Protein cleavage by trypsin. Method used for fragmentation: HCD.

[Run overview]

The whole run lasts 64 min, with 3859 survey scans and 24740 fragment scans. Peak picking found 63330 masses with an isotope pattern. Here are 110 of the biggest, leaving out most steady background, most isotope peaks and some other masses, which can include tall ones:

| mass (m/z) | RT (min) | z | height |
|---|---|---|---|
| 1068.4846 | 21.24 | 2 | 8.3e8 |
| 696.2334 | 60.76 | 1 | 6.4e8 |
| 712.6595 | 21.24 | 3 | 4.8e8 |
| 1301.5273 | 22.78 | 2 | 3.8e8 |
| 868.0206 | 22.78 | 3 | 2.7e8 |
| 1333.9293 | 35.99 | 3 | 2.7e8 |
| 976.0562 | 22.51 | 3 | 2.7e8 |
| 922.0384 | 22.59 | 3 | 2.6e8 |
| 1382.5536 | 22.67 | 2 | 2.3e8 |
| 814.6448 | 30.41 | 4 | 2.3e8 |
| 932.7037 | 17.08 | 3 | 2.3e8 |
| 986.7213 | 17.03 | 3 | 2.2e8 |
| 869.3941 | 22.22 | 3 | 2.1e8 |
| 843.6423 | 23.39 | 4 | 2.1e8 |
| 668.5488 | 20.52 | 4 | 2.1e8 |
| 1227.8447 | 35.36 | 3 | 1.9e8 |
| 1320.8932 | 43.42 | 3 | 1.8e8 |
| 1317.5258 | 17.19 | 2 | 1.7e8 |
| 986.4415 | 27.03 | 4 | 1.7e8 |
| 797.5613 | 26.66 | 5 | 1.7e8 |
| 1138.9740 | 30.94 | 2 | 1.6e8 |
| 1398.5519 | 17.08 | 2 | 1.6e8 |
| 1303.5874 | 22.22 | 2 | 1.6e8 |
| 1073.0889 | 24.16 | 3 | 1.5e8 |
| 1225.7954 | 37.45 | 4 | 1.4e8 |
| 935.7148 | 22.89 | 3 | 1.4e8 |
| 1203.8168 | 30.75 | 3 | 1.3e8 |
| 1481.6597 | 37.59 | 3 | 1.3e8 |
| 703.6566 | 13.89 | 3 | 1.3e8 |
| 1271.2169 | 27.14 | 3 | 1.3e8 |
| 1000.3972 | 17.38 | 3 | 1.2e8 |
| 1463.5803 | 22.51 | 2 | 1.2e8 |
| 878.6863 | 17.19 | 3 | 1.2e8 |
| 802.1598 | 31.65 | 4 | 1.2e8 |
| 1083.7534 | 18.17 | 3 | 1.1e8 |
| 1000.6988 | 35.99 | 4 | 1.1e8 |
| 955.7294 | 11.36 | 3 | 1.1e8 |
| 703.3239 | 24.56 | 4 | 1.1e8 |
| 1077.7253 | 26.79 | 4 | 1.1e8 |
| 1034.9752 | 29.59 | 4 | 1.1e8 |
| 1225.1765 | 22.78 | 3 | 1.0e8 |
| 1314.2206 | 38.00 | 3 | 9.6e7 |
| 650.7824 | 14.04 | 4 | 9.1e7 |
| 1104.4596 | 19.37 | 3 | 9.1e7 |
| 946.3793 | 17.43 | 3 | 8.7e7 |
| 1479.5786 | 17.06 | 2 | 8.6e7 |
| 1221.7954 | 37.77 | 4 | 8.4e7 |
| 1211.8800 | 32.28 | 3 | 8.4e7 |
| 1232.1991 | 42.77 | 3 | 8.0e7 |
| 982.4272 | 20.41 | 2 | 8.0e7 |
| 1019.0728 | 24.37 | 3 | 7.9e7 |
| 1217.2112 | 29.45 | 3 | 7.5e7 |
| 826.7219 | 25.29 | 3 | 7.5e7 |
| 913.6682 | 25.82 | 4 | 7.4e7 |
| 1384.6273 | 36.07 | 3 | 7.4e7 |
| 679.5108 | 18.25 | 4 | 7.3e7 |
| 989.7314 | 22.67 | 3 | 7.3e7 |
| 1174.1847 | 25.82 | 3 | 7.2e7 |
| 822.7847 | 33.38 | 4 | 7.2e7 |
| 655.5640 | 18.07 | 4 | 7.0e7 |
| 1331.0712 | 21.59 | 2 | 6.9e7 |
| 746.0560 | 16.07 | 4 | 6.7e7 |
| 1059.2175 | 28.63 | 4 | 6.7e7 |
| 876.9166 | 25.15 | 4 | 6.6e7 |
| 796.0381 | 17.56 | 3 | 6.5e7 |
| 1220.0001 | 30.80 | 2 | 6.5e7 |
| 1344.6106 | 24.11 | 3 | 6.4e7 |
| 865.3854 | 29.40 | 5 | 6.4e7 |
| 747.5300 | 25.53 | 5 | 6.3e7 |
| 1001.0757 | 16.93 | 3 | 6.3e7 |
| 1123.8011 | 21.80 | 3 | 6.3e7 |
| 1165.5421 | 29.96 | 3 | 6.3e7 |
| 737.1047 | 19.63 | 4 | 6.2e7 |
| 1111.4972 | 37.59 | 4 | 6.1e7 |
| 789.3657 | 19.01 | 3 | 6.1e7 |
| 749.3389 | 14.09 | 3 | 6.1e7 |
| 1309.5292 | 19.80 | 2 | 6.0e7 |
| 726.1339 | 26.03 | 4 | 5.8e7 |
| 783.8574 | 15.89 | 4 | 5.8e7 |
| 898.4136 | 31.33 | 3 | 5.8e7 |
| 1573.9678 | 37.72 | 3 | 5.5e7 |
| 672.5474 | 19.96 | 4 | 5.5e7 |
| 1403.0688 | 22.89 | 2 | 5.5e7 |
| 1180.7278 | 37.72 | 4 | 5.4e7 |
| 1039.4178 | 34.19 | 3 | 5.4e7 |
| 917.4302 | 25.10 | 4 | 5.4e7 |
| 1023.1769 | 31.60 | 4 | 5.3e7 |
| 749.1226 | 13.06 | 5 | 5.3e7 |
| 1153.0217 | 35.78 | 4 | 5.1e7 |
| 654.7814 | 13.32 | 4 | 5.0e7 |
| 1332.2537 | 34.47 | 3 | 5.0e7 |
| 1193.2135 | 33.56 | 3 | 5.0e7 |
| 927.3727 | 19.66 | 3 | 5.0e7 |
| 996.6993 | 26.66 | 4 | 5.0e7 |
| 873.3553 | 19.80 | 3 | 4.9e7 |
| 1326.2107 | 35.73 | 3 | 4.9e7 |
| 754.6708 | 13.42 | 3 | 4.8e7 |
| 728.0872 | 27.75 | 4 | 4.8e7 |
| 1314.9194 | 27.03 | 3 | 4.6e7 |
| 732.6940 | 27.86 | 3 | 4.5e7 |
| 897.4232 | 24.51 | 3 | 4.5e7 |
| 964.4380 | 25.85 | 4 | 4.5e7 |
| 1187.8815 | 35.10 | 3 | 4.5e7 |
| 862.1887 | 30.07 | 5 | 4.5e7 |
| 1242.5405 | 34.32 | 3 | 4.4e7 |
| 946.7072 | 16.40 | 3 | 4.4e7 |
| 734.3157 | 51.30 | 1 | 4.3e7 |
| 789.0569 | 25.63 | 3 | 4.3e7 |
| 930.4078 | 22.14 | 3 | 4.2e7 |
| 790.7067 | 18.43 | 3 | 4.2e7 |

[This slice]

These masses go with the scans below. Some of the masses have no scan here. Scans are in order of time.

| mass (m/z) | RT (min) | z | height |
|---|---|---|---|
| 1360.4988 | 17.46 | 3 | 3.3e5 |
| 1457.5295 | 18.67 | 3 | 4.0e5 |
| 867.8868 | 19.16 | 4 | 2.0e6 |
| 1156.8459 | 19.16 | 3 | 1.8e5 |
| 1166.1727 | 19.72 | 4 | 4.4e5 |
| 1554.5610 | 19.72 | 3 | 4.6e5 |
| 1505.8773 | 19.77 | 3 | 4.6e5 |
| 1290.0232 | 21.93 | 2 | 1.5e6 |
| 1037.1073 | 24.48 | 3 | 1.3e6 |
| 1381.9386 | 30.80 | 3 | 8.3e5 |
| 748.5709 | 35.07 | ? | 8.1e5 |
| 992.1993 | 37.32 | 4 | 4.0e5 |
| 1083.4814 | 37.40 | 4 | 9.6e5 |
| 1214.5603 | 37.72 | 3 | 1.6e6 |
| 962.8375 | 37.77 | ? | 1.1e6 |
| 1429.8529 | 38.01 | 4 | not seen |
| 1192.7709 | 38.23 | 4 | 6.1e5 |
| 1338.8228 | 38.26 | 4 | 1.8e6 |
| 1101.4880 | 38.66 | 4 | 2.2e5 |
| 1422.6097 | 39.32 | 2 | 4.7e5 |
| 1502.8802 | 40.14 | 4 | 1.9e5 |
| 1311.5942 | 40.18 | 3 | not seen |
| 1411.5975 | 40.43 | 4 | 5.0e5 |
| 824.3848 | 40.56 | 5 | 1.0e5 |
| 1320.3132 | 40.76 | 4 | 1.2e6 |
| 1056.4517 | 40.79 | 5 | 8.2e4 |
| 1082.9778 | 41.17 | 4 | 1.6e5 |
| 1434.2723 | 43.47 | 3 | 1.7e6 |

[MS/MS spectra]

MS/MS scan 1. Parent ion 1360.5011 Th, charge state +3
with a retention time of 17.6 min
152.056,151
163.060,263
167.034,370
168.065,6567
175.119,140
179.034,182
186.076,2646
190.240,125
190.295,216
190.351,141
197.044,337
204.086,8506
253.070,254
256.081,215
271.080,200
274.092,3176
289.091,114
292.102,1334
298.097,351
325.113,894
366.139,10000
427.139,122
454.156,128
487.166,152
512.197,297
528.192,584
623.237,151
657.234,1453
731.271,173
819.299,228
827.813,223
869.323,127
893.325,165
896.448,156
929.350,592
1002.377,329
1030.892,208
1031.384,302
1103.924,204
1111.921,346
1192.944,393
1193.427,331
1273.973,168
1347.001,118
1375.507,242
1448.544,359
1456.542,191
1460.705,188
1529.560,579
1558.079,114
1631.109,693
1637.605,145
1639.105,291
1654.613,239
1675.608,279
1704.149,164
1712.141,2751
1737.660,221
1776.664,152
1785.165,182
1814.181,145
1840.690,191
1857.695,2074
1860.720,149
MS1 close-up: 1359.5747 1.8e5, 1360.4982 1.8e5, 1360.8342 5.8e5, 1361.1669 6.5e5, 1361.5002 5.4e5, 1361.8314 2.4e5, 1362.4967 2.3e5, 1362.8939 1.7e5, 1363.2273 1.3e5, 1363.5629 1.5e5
Peptide: C[+57.0215]HEGN[+2424.8671]GTFEC[+57.0215]GAC[+57.0215]R 0.90
Assignments: HexHexNAc at 366.139, HexNAc at 204.086, HexNAc-2H2O at 168.065, NeuAc-H2O at 274.092, HexNAc-H2O at 186.076, Y1 at 1857.695, HexHexNAcNeuAc at 657.234, NeuAc at 292.102, Y1++ at 929.350, Hex2HexNAc at 528.192, Y4++ at 1192.944, b2 at 298.097, Y3++ at 1111.921, Y1+Fuc++ at 1002.377, HexHexNAcFuc at 512.197, Y0 at 1654.613, Y0++ at 827.813, Y2++ at 1030.892, Y2+Fuc++ at 1103.924, Y5++ at 1273.973, y5 at 623.237, y1 at 175.119, b3 at 427.139

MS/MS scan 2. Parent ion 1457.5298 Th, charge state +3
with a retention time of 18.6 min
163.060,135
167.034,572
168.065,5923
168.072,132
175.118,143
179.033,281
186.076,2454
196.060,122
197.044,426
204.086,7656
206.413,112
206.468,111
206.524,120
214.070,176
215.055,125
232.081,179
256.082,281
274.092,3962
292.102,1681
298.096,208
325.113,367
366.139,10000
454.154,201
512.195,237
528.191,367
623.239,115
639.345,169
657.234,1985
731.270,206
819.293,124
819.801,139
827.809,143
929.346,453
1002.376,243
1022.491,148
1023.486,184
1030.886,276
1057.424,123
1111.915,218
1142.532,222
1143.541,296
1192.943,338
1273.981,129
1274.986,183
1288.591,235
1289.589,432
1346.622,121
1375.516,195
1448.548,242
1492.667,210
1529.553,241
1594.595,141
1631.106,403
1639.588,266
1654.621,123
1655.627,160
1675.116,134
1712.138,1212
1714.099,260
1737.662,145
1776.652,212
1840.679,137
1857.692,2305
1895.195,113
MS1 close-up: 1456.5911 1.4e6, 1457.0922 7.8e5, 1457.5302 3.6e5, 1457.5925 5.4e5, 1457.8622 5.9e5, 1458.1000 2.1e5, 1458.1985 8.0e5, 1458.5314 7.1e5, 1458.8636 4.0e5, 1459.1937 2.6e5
Peptide: C[+57.0215]HEGN[+2715.9626]GTFEC[+57.0215]GAC[+57.0215]R 0.90
Assignments: HexHexNAc at 366.139, HexNAc at 204.086, HexNAc-2H2O at 168.065, NeuAc-H2O at 274.092, HexNAc-H2O at 186.076, Y1 at 1857.692, HexHexNAcNeuAc at 657.234, NeuAc at 292.102, Y1++ at 929.346, Hex2HexNAc at 528.191, Y4++ at 1192.943, Y2++ at 1030.886, Y1+Fuc++ at 1002.376, HexHexNAcFuc at 512.195, Y3++ at 1111.915, b2 at 298.096, b3++ at 214.070, Y0 13C at 1655.627, y1 at 175.118, Y0++ at 827.809, Y5++ at 1273.981, Y0 at 1654.621, y9 at 1057.424, y5 at 623.239

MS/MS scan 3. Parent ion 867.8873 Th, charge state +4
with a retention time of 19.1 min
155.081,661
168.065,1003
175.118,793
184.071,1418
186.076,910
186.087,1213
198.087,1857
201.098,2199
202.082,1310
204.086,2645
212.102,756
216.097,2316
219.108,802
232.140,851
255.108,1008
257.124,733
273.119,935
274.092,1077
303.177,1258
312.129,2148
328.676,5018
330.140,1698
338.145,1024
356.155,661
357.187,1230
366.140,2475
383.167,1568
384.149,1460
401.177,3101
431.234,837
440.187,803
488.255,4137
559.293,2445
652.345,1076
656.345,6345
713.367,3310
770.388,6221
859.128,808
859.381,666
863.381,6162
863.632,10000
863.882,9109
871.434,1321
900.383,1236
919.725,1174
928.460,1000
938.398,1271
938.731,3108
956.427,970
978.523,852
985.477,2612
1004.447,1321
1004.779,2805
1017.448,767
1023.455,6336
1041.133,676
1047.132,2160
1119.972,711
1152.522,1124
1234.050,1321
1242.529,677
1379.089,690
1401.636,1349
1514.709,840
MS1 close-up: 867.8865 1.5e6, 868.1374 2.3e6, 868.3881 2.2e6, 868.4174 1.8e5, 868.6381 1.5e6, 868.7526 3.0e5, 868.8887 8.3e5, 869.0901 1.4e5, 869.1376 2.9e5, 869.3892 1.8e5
Peptide: GGSQAGGSGSAGQYGSDQQHHLGSGSGAGGTGGPAGQAGR 0.99
Assignments: prec-NH3++++ at 863.632, prec-NH3++++ 13C at 863.882, y7 at 656.345, y35+++ at 1023.455, y9 at 770.388, prec-H2O++++ at 863.381, y7++ at 328.676, y5 at 488.255, y8 at 713.367, b33+++ 13C at 938.731, b5 at 401.177, y34+++ 13C at 1004.779, y12 at 985.477, y6 at 559.293, internal SQ at 216.097, y36+++ at 1047.132, b4-H2O at 312.129, internal SQ-H2O at 198.087, b4 at 330.140, b5-H2O at 383.167, b5-NH3 at 384.149, b3-H2O at 184.071, y18 at 1401.636, y10 at 871.434, y34+++ at 1004.447, y27++ at 1234.050, b3 at 202.082, b33+++ at 938.398, y3 at 303.177, b31+++ at 900.383, y8++ at 357.187, internal GQ at 186.087, y26++ at 1152.522, internal GSQ-H2O at 255.108, y11 at 928.460, y32+++ at 956.427, internal GSQ at 273.119, y2 at 232.140, y4 at 431.234, b6-H2O at 440.187, y1 at 175.118, internal GGP at 212.102, internal QQ at 257.124, b28++ at 1242.529, internal GP at 155.081

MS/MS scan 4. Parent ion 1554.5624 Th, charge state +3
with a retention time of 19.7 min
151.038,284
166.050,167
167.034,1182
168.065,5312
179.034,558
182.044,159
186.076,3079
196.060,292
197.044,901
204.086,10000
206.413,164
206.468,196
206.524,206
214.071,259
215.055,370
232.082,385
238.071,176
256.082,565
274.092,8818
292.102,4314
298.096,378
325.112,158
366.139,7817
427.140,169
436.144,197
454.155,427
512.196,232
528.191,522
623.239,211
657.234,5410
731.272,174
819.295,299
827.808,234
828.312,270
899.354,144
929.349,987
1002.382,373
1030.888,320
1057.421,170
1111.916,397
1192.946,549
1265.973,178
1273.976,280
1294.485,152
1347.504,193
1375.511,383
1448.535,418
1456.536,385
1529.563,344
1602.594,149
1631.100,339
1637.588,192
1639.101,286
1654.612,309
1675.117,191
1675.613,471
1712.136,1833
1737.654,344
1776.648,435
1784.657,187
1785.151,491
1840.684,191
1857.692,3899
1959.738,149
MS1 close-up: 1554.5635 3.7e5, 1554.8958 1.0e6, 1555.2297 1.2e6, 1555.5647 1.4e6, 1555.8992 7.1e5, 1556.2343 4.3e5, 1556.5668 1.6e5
Peptide: C[+57.0215]HEGN[+3007.0580]GTFEC[+57.0215]GAC[+57.0215]R 0.90
Assignments: HexNAc at 204.086, NeuAc-H2O at 274.092, HexHexNAc at 366.139, HexHexNAcNeuAc at 657.234, HexNAc-2H2O at 168.065, NeuAc at 292.102, Y1 at 1857.692, HexNAc-H2O at 186.076, Y1++ at 929.349, Y4++ at 1192.946, Hex2HexNAc at 528.191, Y3++ at 1111.916, b2 at 298.096, Y1+Fuc++ at 1002.382, Y2++ at 1030.888, Y0 at 1654.612, Y5++ at 1273.976, Y0++ 13C at 828.312, b3++ at 214.071, Y0++ at 827.808, HexHexNAcFuc at 512.196, y5 at 623.239, y9 at 1057.421, b3 at 427.140, y7 at 899.354

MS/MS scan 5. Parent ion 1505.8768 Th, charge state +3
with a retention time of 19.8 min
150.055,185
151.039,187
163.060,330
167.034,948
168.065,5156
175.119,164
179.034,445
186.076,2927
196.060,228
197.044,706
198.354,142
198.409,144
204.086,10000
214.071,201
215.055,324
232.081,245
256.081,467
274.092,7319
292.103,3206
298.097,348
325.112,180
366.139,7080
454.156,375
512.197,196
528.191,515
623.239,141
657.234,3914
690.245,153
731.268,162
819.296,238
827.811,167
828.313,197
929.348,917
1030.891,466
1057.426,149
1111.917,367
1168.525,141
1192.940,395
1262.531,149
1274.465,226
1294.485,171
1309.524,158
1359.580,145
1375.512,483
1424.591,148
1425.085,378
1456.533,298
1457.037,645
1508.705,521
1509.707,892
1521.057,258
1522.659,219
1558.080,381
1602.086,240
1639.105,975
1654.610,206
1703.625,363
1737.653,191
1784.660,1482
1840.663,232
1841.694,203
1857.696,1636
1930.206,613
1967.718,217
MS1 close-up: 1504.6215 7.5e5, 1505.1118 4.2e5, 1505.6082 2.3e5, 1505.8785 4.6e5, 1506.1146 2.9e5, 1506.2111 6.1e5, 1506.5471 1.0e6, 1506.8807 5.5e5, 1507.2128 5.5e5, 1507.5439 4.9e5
Peptide: C[+57.0215]HEGNGTFEC[+57.0215]GAC[+57.0215]R plus an N-glycan near 2861 Da; its composition is open 0.90
Assignments: HexNAc at 204.086, NeuAc-H2O at 274.092, HexHexNAc at 366.139, HexNAc-2H2O at 168.065, HexHexNAcNeuAc at 657.234, NeuAc at 292.103, HexNAc-H2O at 186.076, Y1 at 1857.696, Y1++ at 929.348, Hex2HexNAc at 528.191, Y2++ at 1030.891, Y4++ at 1192.940, Y3++ at 1111.917, b2 at 298.097, Y0 at 1654.610, b3++ at 214.071, Y0++ 13C at 828.313, Y0++ at 827.811, y1 at 175.119, y9 at 1057.426, y5 at 623.239

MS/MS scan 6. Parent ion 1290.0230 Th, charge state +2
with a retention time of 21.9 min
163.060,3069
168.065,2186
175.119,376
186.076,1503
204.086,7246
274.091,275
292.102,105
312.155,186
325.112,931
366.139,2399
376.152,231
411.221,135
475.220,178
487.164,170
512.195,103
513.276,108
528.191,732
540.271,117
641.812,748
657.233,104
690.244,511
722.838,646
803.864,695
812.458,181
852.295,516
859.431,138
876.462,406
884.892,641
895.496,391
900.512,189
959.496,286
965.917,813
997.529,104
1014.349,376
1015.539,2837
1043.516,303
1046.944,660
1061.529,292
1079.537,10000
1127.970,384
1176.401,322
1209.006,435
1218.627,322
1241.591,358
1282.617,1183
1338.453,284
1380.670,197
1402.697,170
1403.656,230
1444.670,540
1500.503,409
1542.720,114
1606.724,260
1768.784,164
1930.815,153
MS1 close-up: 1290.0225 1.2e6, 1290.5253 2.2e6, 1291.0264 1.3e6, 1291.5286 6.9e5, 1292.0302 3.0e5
Peptide: DLM[+15.9949]VINR carrying about 1703 Da of N-glycan of unsettled composition 0.90
Assignments: Y1 at 1079.537, HexNAc at 204.086, HexHexNAc at 366.139, HexNAc-2H2O at 168.065, HexNAc-H2O at 186.076, Y2 at 1282.617, Y2++ at 641.812, Hex2HexNAc at 528.191, Y4++ at 803.864, Y3++ at 722.838, Y5++ at 884.892, Y3 at 1444.670, Y0 at 876.462, y1 at 175.119, Y4 at 1606.724, b3 at 376.152, b3-CH4SO at 312.155, b4 at 475.220, Y5 at 1768.784, b4-CH4SO at 411.221, Y1++ at 540.271

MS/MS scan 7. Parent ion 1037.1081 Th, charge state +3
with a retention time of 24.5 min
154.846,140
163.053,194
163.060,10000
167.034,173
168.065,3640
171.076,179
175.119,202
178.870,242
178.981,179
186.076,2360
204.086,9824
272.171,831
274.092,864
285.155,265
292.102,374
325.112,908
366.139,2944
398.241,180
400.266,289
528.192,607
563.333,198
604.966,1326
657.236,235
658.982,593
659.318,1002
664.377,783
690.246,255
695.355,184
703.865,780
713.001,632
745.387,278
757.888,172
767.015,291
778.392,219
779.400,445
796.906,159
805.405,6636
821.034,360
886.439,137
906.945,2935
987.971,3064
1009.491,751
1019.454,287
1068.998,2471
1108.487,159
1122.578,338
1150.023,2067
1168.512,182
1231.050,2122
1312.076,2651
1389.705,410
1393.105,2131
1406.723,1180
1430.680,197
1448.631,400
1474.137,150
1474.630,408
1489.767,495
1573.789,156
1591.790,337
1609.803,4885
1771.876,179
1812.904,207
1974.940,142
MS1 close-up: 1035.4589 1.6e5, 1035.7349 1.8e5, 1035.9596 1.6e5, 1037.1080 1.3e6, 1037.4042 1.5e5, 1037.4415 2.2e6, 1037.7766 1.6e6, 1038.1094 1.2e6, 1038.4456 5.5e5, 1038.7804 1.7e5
Peptide: GLNLTEDTYKPR with an N-glycan of about 1703 Da, composition not settled 0.90
Assignments: HexNAc at 204.086, Y1++ at 805.405, Y1 at 1609.803, HexNAc-2H2O at 168.065, Y3++ at 987.971, HexHexNAc at 366.139, Y2++ at 906.945, Y4++ at 1068.998, HexNAc-H2O at 186.076, Y5++ at 1150.023, Y2+++ at 604.966, Y0 at 1406.723, Y3+++ 13C at 659.318, y2 at 272.171, y5 at 664.377, Y0++ at 703.865, y8 at 1009.491, Y4+++ at 713.001, Hex2HexNAc at 528.192, Y3+++ at 658.982, y6 at 779.400, y9 at 1122.578, Y5+++ at 767.015, y3 at 400.266, b3 at 285.155, y1 at 175.119, y4 at 563.333, b4 at 398.241, Y3 at 1974.940

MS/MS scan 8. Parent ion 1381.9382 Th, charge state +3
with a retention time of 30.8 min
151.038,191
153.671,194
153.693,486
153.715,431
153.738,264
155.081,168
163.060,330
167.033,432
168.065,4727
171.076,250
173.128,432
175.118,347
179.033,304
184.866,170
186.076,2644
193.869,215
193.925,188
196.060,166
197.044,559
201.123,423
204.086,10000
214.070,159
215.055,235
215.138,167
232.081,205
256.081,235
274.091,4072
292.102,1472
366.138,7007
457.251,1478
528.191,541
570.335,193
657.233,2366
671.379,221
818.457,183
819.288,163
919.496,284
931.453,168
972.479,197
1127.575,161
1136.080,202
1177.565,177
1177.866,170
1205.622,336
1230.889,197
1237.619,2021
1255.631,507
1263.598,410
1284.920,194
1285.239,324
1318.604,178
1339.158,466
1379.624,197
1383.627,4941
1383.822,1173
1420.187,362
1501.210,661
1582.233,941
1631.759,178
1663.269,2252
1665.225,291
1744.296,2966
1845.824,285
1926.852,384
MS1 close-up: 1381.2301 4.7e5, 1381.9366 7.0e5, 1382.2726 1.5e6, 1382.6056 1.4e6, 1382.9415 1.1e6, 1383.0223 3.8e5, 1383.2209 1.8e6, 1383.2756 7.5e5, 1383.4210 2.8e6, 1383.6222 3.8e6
Peptide: TVLTPATNHM[+15.9949]GNVTFTIPANR carrying about 1873 Da of N-glycan of unsettled composition 0.90
Assignments: HexNAc at 204.086, HexHexNAc at 366.138, HexNAc-2H2O at 168.065, NeuAc-H2O at 274.091, HexNAc-H2O at 186.076, HexHexNAcNeuAc at 657.233, Y1++ at 1237.619, y4 at 457.251, NeuAc at 292.102, Y5++ at 1582.233, Y4++ at 1501.210, Hex2HexNAc at 528.191, Y2++ at 1339.158, a2 at 173.128, b2 at 201.123, Y3++ at 1420.187, y1 at 175.118, y8 at 919.496, y6 at 671.379, Y0++ at 1136.080, y5 at 570.335, y7 at 818.457, internal LT at 215.138

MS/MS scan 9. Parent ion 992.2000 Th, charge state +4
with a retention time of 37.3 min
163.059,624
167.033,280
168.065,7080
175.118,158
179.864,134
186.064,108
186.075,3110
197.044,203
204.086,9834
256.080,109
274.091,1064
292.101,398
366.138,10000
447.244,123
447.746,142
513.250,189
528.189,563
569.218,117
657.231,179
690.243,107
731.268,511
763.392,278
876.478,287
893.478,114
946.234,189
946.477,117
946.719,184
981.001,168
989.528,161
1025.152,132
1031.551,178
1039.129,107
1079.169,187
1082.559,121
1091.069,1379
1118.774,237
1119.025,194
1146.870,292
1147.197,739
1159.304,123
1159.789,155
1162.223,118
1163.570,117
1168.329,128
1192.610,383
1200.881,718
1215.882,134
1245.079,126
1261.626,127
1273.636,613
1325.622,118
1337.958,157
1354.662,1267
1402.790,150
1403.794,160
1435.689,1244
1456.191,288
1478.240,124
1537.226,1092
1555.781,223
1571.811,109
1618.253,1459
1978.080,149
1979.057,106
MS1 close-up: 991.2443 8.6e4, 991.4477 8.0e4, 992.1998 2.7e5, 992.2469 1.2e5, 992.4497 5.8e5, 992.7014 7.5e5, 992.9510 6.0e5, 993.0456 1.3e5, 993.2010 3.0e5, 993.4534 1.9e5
Peptide: NSFNISNLLVLHLSHNR with an N-glycan of about 1988 Da, composition not settled 0.90
Assignments: HexHexNAc at 366.138, HexNAc at 204.086, HexNAc-2H2O at 168.065, HexNAc-H2O at 186.075, Y1++ at 1091.069, Y4++ at 1354.662, Y5++ at 1435.689, Y3++ at 1273.636, Hex2HexNAc at 528.189, Y2++ at 1192.610, y7 at 876.478, y6 at 763.392, y4 at 513.250, Y0++ at 989.528, y12 13C at 1403.794, y1 at 175.118, y12 at 1402.790

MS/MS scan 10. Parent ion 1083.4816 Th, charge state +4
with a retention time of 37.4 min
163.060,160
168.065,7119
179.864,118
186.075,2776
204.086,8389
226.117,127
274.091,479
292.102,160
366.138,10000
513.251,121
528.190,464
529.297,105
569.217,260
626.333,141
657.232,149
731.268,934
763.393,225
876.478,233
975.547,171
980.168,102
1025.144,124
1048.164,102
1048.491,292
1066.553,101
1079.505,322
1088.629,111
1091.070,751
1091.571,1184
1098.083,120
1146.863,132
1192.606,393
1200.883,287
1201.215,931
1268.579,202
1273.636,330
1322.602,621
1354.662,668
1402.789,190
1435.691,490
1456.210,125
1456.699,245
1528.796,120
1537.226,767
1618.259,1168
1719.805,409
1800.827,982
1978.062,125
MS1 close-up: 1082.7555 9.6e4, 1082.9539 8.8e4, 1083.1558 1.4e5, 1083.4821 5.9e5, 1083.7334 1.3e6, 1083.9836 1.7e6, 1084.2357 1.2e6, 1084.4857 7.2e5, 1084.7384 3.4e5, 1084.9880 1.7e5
Peptide: NSFNISNLLVLHLSHNR, glycosylated (about 2353 Da of glycan, composition uncertain) 0.90
Assignments: HexHexNAc at 366.138, HexNAc at 204.086, HexNAc-2H2O at 168.065, HexNAc-H2O at 186.075, Y1++ 13C at 1091.571, Y1++ at 1091.070, Y4++ at 1354.662, Y5++ at 1435.691, Hex2HexNAc at 528.190, Y2++ at 1192.606, Y3++ at 1273.636, y7 at 876.478, y6 at 763.393, y12 at 1402.789, y8 at 975.547, y5 at 626.333, Y0 at 1978.062, y4 at 513.251, y9 at 1088.629

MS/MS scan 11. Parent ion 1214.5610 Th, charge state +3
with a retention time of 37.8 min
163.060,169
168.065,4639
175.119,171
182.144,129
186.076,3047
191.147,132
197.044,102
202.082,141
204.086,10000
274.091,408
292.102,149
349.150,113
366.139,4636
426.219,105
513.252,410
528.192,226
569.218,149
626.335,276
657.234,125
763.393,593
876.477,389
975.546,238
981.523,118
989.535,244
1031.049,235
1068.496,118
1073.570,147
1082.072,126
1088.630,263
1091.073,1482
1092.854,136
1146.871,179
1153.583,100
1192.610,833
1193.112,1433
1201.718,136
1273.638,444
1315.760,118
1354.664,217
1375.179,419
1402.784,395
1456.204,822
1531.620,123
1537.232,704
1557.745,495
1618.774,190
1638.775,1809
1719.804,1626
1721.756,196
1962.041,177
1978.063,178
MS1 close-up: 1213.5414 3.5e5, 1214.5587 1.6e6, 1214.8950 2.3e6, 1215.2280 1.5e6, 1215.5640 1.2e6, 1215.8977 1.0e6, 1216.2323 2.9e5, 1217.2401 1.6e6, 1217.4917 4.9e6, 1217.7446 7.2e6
Peptide: NSFNISNLLVLHLSHNR carrying about 1664 Da of N-glycan of unsettled composition 0.90
Assignments: HexNAc at 204.086, HexNAc-2H2O at 168.065, HexHexNAc at 366.139, HexNAc-H2O at 186.076, Y1++ at 1091.073, Y2++ 13C at 1193.112, Y2++ at 1192.610, y6 at 763.393, Y3++ at 1273.638, y4 at 513.252, y12 at 1402.784, y7 at 876.477, y5 at 626.335, y9 at 1088.630, Y0++ at 989.535, y8 at 975.546, Hex2HexNAc at 528.192, Y4++ at 1354.664, Y0 at 1978.063, y1 at 175.119, b2 at 202.082, y10 at 1201.718, y11 at 1315.760, b3 at 349.150, y3 at 426.219

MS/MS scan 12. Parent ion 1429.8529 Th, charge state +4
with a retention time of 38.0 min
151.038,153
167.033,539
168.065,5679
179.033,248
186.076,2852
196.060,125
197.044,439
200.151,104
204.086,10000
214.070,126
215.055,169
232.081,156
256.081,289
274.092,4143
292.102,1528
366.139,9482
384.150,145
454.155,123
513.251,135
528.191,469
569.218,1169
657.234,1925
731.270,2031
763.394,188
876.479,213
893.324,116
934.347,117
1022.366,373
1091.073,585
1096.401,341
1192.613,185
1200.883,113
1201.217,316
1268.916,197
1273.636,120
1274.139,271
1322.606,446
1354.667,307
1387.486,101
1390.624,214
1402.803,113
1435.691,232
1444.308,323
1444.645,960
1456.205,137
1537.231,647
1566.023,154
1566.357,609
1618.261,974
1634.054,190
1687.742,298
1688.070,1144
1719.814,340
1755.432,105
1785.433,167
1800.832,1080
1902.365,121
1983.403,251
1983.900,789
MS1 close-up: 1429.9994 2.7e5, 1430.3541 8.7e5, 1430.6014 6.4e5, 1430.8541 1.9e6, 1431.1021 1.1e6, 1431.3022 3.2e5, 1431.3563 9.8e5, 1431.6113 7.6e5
Peptide: NSFNISNLLVLHLSHNR plus an N-glycan near 3738 Da; its composition is open 0.90
Assignments: HexNAc at 204.086, HexHexNAc at 366.139, HexNAc-2H2O at 168.065, NeuAc-H2O at 274.092, HexNAc-H2O at 186.076, HexHexNAcNeuAc at 657.234, NeuAc at 292.102, Y1++ at 1091.073, Hex2HexNAc at 528.191, Y4++ at 1354.667, Y3++ 13C at 1274.139, Y5++ at 1435.691, y7 at 876.479, y6 at 763.394, Y2++ at 1192.613, y4 at 513.251, Y3++ at 1273.636, y12 at 1402.803

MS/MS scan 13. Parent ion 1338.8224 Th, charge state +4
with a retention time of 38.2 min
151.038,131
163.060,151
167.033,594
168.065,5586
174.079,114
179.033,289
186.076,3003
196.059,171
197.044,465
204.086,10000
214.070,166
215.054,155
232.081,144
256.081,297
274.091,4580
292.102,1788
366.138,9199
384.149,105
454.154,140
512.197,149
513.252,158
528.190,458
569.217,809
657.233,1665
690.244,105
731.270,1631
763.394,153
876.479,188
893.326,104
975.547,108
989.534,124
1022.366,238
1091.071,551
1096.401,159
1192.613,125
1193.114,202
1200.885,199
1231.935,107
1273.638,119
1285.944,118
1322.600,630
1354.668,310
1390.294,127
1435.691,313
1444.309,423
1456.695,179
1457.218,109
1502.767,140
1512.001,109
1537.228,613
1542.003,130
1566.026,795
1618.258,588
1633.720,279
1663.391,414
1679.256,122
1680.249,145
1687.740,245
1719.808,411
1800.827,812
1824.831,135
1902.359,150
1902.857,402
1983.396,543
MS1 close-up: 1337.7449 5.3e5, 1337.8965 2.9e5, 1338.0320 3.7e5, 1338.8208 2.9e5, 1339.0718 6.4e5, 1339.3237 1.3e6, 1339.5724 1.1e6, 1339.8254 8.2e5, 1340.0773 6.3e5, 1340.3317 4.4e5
Peptide: NSFN[+3372.1902]ISNLLVLHLSHNR as its M+2 isotope 0.90
Assignments: HexNAc at 204.086, HexHexNAc at 366.138, HexNAc-2H2O at 168.065, NeuAc-H2O at 274.091, HexNAc-H2O at 186.076, NeuAc at 292.102, HexHexNAcNeuAc at 657.233, Y1++ at 1091.071, Hex2HexNAc at 528.190, Y5++ at 1435.691, Y4++ at 1354.668, Y2++ 13C at 1193.114, y7 at 876.479, y4 at 513.252, y6 at 763.394, HexHexNAcFuc at 512.197, Y2++ at 1192.613, Y0++ at 989.534, Y3++ at 1273.638, y8 at 975.547

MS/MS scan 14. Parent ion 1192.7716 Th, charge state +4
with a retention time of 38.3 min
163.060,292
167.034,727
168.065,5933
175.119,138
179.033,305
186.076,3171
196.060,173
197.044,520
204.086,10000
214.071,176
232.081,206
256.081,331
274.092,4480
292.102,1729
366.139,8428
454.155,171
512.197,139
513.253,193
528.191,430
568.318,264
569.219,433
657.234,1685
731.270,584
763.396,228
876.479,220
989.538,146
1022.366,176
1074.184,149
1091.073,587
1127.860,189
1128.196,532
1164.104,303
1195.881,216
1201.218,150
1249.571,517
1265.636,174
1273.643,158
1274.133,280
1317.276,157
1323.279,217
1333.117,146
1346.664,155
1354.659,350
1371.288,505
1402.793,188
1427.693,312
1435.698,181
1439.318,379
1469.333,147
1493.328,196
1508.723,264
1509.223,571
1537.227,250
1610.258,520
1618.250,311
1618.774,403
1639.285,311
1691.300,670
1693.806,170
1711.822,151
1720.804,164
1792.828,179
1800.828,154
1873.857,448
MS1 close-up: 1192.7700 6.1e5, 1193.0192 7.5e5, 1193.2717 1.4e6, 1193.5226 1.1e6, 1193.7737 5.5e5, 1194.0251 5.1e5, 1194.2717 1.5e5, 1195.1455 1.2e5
Peptide: NSFN[+2789.9993]ISNLLVLHLSHNR 0.90
Assignments: HexNAc at 204.086, HexHexNAc at 366.139, HexNAc-2H2O at 168.065, NeuAc-H2O at 274.092, HexNAc-H2O at 186.076, NeuAc at 292.102, HexHexNAcNeuAc at 657.234, Y1++ at 1091.073, Hex2HexNAc at 528.191, Y4++ at 1354.659, Y1+Fuc++ at 1164.104, y6 at 763.396, y7 at 876.479, y4 at 513.253, y12 at 1402.793, Y5++ at 1435.698, Y2+Fuc++ at 1265.636, Y3++ at 1273.643, Y0++ at 989.538, HexHexNAcFuc at 512.197, y1 at 175.119

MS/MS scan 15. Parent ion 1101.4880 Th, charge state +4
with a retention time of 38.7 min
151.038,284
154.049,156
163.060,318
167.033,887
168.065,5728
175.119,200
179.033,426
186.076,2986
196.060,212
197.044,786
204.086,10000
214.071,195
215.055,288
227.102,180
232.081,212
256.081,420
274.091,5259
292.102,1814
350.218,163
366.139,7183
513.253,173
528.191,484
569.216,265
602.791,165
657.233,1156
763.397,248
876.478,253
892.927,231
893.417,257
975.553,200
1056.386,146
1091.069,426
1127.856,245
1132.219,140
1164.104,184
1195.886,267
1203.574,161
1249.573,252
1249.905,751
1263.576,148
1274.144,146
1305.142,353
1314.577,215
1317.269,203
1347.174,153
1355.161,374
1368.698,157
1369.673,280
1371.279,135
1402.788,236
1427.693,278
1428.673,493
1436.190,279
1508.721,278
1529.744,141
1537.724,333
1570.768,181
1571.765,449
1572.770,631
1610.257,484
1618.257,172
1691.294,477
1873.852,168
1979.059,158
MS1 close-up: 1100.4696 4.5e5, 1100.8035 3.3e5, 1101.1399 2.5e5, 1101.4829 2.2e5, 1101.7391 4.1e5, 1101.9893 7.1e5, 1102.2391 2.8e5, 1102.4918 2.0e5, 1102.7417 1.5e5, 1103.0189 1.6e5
Peptide: NSFN[+2424.8671]ISNLLVLHLSHNR 0.90
Assignments: HexNAc at 204.086, HexHexNAc at 366.139, HexNAc-2H2O at 168.065, NeuAc-H2O at 274.091, HexNAc-H2O at 186.076, NeuAc at 292.102, HexHexNAcNeuAc at 657.233, Hex2HexNAc at 528.191, Y1++ at 1091.069, y7 at 876.478, y6 at 763.397, y12 at 1402.788, y8 at 975.553, y1 at 175.119, Y1+Fuc++ at 1164.104, y4 at 513.253, internal VLH at 350.218

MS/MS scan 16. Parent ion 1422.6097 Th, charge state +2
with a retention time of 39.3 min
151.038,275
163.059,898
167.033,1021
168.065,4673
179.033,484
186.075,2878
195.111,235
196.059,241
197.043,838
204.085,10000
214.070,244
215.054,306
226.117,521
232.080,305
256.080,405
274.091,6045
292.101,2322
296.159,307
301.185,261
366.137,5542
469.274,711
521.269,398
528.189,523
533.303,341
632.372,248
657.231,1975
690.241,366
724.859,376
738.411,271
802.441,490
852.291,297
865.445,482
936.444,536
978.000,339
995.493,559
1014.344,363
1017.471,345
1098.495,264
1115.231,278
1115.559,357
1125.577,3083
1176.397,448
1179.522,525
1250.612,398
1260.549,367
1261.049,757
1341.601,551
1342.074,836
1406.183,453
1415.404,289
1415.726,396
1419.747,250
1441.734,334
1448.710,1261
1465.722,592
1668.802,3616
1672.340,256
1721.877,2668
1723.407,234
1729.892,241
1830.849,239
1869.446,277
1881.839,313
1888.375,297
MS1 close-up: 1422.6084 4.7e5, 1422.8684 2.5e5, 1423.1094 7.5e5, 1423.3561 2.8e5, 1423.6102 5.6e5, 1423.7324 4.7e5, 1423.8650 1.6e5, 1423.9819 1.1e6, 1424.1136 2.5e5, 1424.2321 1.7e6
Peptide: not identified

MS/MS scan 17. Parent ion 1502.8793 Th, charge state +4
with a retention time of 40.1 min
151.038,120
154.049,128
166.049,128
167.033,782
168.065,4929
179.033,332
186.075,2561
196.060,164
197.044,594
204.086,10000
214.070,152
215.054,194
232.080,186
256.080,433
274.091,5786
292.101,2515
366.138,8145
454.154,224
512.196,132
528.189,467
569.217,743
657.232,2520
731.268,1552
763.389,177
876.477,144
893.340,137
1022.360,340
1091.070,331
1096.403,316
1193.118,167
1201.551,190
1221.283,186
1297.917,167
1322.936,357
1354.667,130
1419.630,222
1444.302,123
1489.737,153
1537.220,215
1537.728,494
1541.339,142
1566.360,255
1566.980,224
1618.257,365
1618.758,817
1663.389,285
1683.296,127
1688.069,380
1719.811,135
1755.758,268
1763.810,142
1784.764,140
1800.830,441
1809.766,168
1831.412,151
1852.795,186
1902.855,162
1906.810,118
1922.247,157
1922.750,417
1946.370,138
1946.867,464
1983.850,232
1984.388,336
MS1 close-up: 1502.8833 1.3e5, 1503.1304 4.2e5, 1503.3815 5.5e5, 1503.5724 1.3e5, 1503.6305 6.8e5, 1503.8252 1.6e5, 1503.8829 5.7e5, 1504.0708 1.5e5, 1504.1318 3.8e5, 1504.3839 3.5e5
Peptide: no confident match

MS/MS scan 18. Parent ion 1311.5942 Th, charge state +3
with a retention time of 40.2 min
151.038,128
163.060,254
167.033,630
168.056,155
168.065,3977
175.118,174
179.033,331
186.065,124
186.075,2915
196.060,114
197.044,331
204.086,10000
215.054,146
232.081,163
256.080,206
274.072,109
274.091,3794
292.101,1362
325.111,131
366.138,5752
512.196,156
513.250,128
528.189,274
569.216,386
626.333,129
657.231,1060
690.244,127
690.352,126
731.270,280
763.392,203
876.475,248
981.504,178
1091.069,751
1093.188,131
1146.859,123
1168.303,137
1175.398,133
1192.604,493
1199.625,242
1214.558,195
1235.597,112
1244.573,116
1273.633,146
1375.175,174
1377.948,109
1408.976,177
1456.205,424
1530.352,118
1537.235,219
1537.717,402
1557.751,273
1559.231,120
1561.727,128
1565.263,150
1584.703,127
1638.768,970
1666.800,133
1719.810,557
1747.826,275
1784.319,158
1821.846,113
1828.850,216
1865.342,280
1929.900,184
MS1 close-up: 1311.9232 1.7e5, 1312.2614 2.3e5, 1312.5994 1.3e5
Peptide: NSFNISNLLVLHLSHNR with an N-glycan of about 1955 Da, composition not settled 0.90
Assignments: HexNAc at 204.086, HexHexNAc at 366.138, HexNAc-2H2O at 168.065, NeuAc-H2O at 274.091, HexNAc-H2O at 186.075, NeuAc at 292.101, HexHexNAcNeuAc at 657.231, Y1++ at 1091.069, Y2++ at 1192.604, Hex2HexNAc at 528.189, y7 at 876.475, y6 at 763.392, y1 at 175.118, Y3++ at 1273.633, y5 at 626.333, y4 at 513.250

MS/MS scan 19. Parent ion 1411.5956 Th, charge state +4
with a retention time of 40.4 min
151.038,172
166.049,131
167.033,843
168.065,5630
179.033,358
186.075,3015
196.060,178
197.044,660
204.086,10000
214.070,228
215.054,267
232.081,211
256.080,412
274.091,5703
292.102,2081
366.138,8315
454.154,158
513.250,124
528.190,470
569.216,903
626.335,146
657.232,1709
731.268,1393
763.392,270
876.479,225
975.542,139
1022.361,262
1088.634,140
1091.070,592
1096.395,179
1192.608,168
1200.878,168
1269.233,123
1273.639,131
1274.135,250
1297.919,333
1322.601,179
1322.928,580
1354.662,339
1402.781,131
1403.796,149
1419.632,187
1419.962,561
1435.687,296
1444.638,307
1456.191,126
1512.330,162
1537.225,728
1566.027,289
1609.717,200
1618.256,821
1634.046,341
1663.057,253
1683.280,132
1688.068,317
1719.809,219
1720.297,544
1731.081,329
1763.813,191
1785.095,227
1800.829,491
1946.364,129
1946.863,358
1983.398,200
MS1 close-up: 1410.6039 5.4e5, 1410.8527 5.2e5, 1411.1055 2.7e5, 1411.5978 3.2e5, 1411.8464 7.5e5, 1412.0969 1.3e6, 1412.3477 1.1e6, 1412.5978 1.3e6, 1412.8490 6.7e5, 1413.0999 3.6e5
Peptide: NSFNISNLLVLHLSHNR carrying about 3664 Da of N-glycan of unsettled composition, taking the precursor as the M+1 isotope peak 0.90
Assignments: HexNAc at 204.086, HexHexNAc at 366.138, NeuAc-H2O at 274.091, HexNAc-2H2O at 168.065, HexNAc-H2O at 186.075, NeuAc at 292.102, HexHexNAcNeuAc at 657.232, Y1++ at 1091.070, Hex2HexNAc at 528.190, Y4++ at 1354.662, Y5++ at 1435.687, y6 at 763.392, Y3++ 13C at 1274.135, y7 at 876.479, Y2++ at 1192.608, y12 13C at 1403.796, y5 at 626.335, y9 at 1088.634, y8 at 975.542, y12 at 1402.781, Y3++ at 1273.639, y4 at 513.250

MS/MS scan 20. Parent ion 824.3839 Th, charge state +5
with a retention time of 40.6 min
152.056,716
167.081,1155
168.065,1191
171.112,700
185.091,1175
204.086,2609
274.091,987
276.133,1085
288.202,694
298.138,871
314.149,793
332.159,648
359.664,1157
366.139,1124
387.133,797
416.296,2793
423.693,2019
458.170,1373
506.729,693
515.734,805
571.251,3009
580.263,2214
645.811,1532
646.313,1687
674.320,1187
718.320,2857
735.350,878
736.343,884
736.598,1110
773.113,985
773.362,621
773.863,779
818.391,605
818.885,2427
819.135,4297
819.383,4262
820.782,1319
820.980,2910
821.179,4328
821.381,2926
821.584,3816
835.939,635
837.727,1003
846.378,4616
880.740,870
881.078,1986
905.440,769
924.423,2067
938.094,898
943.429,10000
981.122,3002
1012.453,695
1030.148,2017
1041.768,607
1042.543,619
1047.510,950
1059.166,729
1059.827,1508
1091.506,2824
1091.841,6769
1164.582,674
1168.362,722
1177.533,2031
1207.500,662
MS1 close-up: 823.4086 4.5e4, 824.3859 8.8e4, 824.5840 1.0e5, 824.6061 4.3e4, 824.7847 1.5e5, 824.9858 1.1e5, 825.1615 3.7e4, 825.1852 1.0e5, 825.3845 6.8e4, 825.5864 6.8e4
Peptide: C[+57.0215]PEALFQPSFLGMESC[+57.0215]GIHETTFNSIMKC[+57.0215]DVDIRK 0.90
Assignments: b8 at 943.429, y28+++ 13C at 1091.841, b7 at 846.378, prec-NH3^5 13C at 821.179, prec-NH3^5 13C3 at 821.584, b5 at 571.251, y25+++ at 981.122, prec-NH3^5 13C2 at 821.381, prec-NH3^5 at 820.980, b6 at 718.320, y28+++ at 1091.506, y3 at 416.296, y23+++ at 924.423, b10 at 1177.533, y26+++ at 1030.148, y22+++ 13C at 881.078, b4 at 458.170, prec-H2O^5 at 820.782, internal PS at 185.091, internal PS-H2O at 167.081, internal FQ at 276.133, y21+++ at 837.727, y17++ at 1047.510, internal PEA at 298.138, y22+++ at 880.740, b3 at 387.133, internal PSF-H2O at 314.149, y7 at 905.440, y27+++ at 1059.166, internal LG at 171.112, b9-H2O at 1012.453, y9 at 1164.582, internal PSF at 332.159

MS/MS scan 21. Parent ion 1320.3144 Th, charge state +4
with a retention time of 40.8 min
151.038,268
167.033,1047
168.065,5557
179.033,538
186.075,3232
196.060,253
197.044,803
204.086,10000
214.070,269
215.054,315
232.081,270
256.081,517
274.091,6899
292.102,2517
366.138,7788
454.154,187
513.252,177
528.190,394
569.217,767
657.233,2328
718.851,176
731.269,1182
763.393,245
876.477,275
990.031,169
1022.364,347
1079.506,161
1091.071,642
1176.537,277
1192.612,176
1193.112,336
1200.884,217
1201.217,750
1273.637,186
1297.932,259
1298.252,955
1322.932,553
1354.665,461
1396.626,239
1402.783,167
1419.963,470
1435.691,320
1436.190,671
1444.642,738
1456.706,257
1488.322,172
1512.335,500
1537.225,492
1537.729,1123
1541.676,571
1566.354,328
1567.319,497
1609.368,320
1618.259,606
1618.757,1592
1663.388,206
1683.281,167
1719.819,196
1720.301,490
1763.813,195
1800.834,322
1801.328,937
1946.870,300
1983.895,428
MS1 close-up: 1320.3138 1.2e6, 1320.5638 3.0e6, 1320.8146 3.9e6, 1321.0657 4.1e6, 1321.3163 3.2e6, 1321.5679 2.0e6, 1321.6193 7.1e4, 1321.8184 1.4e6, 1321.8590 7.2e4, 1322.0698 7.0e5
Peptide: NSFNISNLLVLHLSHNR carrying about 3300 Da of N-glycan of unsettled composition 0.90
Assignments: HexNAc at 204.086, HexHexNAc at 366.138, NeuAc-H2O at 274.091, HexNAc-2H2O at 168.065, HexNAc-H2O at 186.075, NeuAc at 292.102, HexHexNAcNeuAc at 657.233, Y5++ 13C at 1436.190, Y1++ at 1091.071, Y4++ at 1354.665, Hex2HexNAc at 528.190, Y2++ 13C at 1193.112, Y5++ at 1435.691, y7 at 876.477, y6 at 763.393, Y3++ at 1273.637, y4 at 513.252, Y2++ at 1192.612, y12 at 1402.783

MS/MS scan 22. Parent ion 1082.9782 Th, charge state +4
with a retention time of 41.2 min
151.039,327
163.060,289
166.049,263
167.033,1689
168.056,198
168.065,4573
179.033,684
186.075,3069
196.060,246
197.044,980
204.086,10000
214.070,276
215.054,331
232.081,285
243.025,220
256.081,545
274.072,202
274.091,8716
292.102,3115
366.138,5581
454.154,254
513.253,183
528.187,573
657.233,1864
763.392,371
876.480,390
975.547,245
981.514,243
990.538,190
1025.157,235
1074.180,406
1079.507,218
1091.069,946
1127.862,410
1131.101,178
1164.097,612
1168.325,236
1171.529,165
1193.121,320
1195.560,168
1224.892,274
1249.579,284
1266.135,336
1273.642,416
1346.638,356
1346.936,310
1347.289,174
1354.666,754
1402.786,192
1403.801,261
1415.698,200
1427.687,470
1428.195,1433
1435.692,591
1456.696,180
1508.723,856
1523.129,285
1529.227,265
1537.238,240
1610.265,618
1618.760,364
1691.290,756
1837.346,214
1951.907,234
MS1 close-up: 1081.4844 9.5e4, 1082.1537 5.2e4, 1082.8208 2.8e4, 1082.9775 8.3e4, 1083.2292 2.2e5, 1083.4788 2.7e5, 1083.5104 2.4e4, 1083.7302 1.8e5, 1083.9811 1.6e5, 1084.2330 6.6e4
Peptide: NSFN[+2350.8304]ISNLLVLHLSHNR 0.90
Assignments: HexNAc at 204.086, NeuAc-H2O at 274.091, HexHexNAc at 366.138, HexNAc-2H2O at 168.065, NeuAc at 292.102, HexNAc-H2O at 186.075, HexHexNAcNeuAc at 657.233, Y1++ at 1091.069, Y4++ at 1354.666, Y1+Fuc++ at 1164.097, Y5++ at 1435.692, Hex2HexNAc at 528.187, Y3++ at 1273.642, y7 at 876.480, y6 at 763.392, y12 13C at 1403.801, y8 at 975.547, y12 at 1402.786, y4 at 513.253

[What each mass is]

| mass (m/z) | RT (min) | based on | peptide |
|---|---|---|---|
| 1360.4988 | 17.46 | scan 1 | C[+57.0215]HEGN[+2424.8671]GTFEC[+57.0215]GAC[+57.0215]R |
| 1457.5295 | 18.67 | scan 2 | C[+57.0215]HEGN[+2715.9626]GTFEC[+57.0215]GAC[+57.0215]R |
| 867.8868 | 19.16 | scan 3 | GGSQAGGSGSAGQYGSDQQHHLGSGSGAGGTGGPAGQAGR |
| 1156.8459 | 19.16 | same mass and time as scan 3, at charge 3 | GGSQAGGSGSAGQYGSDQQHHLGSGSGAGGTGGPAGQAGR |
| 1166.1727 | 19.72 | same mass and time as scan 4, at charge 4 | C[+57.0215]HEGN[+3007.0580]GTFEC[+57.0215]GAC[+57.0215]R |
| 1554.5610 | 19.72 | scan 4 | C[+57.0215]HEGN[+3007.0580]GTFEC[+57.0215]GAC[+57.0215]R |
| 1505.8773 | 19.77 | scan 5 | C[+57.0215]HEGNGTFEC[+57.0215]GAC[+57.0215]R, glycosylated (about 2861 Da of glycan, composition uncertain) |
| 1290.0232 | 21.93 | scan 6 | DLM[+15.9949]VINR carrying about 1703 Da of N-glycan of unsettled composition |
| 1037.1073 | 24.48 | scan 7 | GLNLTEDTYKPR, glycosylated (about 1703 Da of glycan, composition uncertain) |
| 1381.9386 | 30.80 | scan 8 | TVLTPATNHM[+15.9949]GNVTFTIPANR, glycosylated (about 1873 Da of glycan, composition uncertain) |
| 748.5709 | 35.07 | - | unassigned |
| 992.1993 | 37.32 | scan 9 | NSFNISNLLVLHLSHNR carrying about 1988 Da of N-glycan of unsettled composition |
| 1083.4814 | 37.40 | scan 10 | NSFNISNLLVLHLSHNR with an N-glycan of about 2353 Da, composition not settled |
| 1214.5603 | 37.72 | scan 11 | NSFNISNLLVLHLSHNR carrying about 1664 Da of N-glycan of unsettled composition |
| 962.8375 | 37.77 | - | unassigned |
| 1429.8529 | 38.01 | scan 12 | NSFNISNLLVLHLSHNR with an N-glycan of about 3738 Da, composition not settled |
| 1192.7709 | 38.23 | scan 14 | NSFN[+2789.9993]ISNLLVLHLSHNR |
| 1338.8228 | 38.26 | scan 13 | NSFN[+3372.1902]ISNLLVLHLSHNR as its M+2 isotope |
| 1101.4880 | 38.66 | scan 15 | NSFN[+2424.8671]ISNLLVLHLSHNR |
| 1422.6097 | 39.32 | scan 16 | unassigned |
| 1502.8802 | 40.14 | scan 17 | unassigned |
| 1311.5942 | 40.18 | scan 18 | NSFNISNLLVLHLSHNR plus an N-glycan near 1955 Da; its composition is open |
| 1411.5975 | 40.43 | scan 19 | NSFNISNLLVLHLSHNR carrying about 3664 Da of N-glycan of unsettled composition, taking the precursor as the M+1 isotope peak |
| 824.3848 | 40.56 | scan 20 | C[+57.0215]PEALFQPSFLGMESC[+57.0215]GIHETTFNSIMKC[+57.0215]DVDIRK |
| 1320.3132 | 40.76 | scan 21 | NSFNISNLLVLHLSHNR, glycosylated (about 3300 Da of glycan, composition uncertain) |
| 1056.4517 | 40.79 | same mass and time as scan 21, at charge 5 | NSFNISNLLVLHLSHNR, glycosylated (about 3300 Da of glycan, composition uncertain) |
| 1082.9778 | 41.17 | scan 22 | NSFN[+2350.8304]ISNLLVLHLSHNR |
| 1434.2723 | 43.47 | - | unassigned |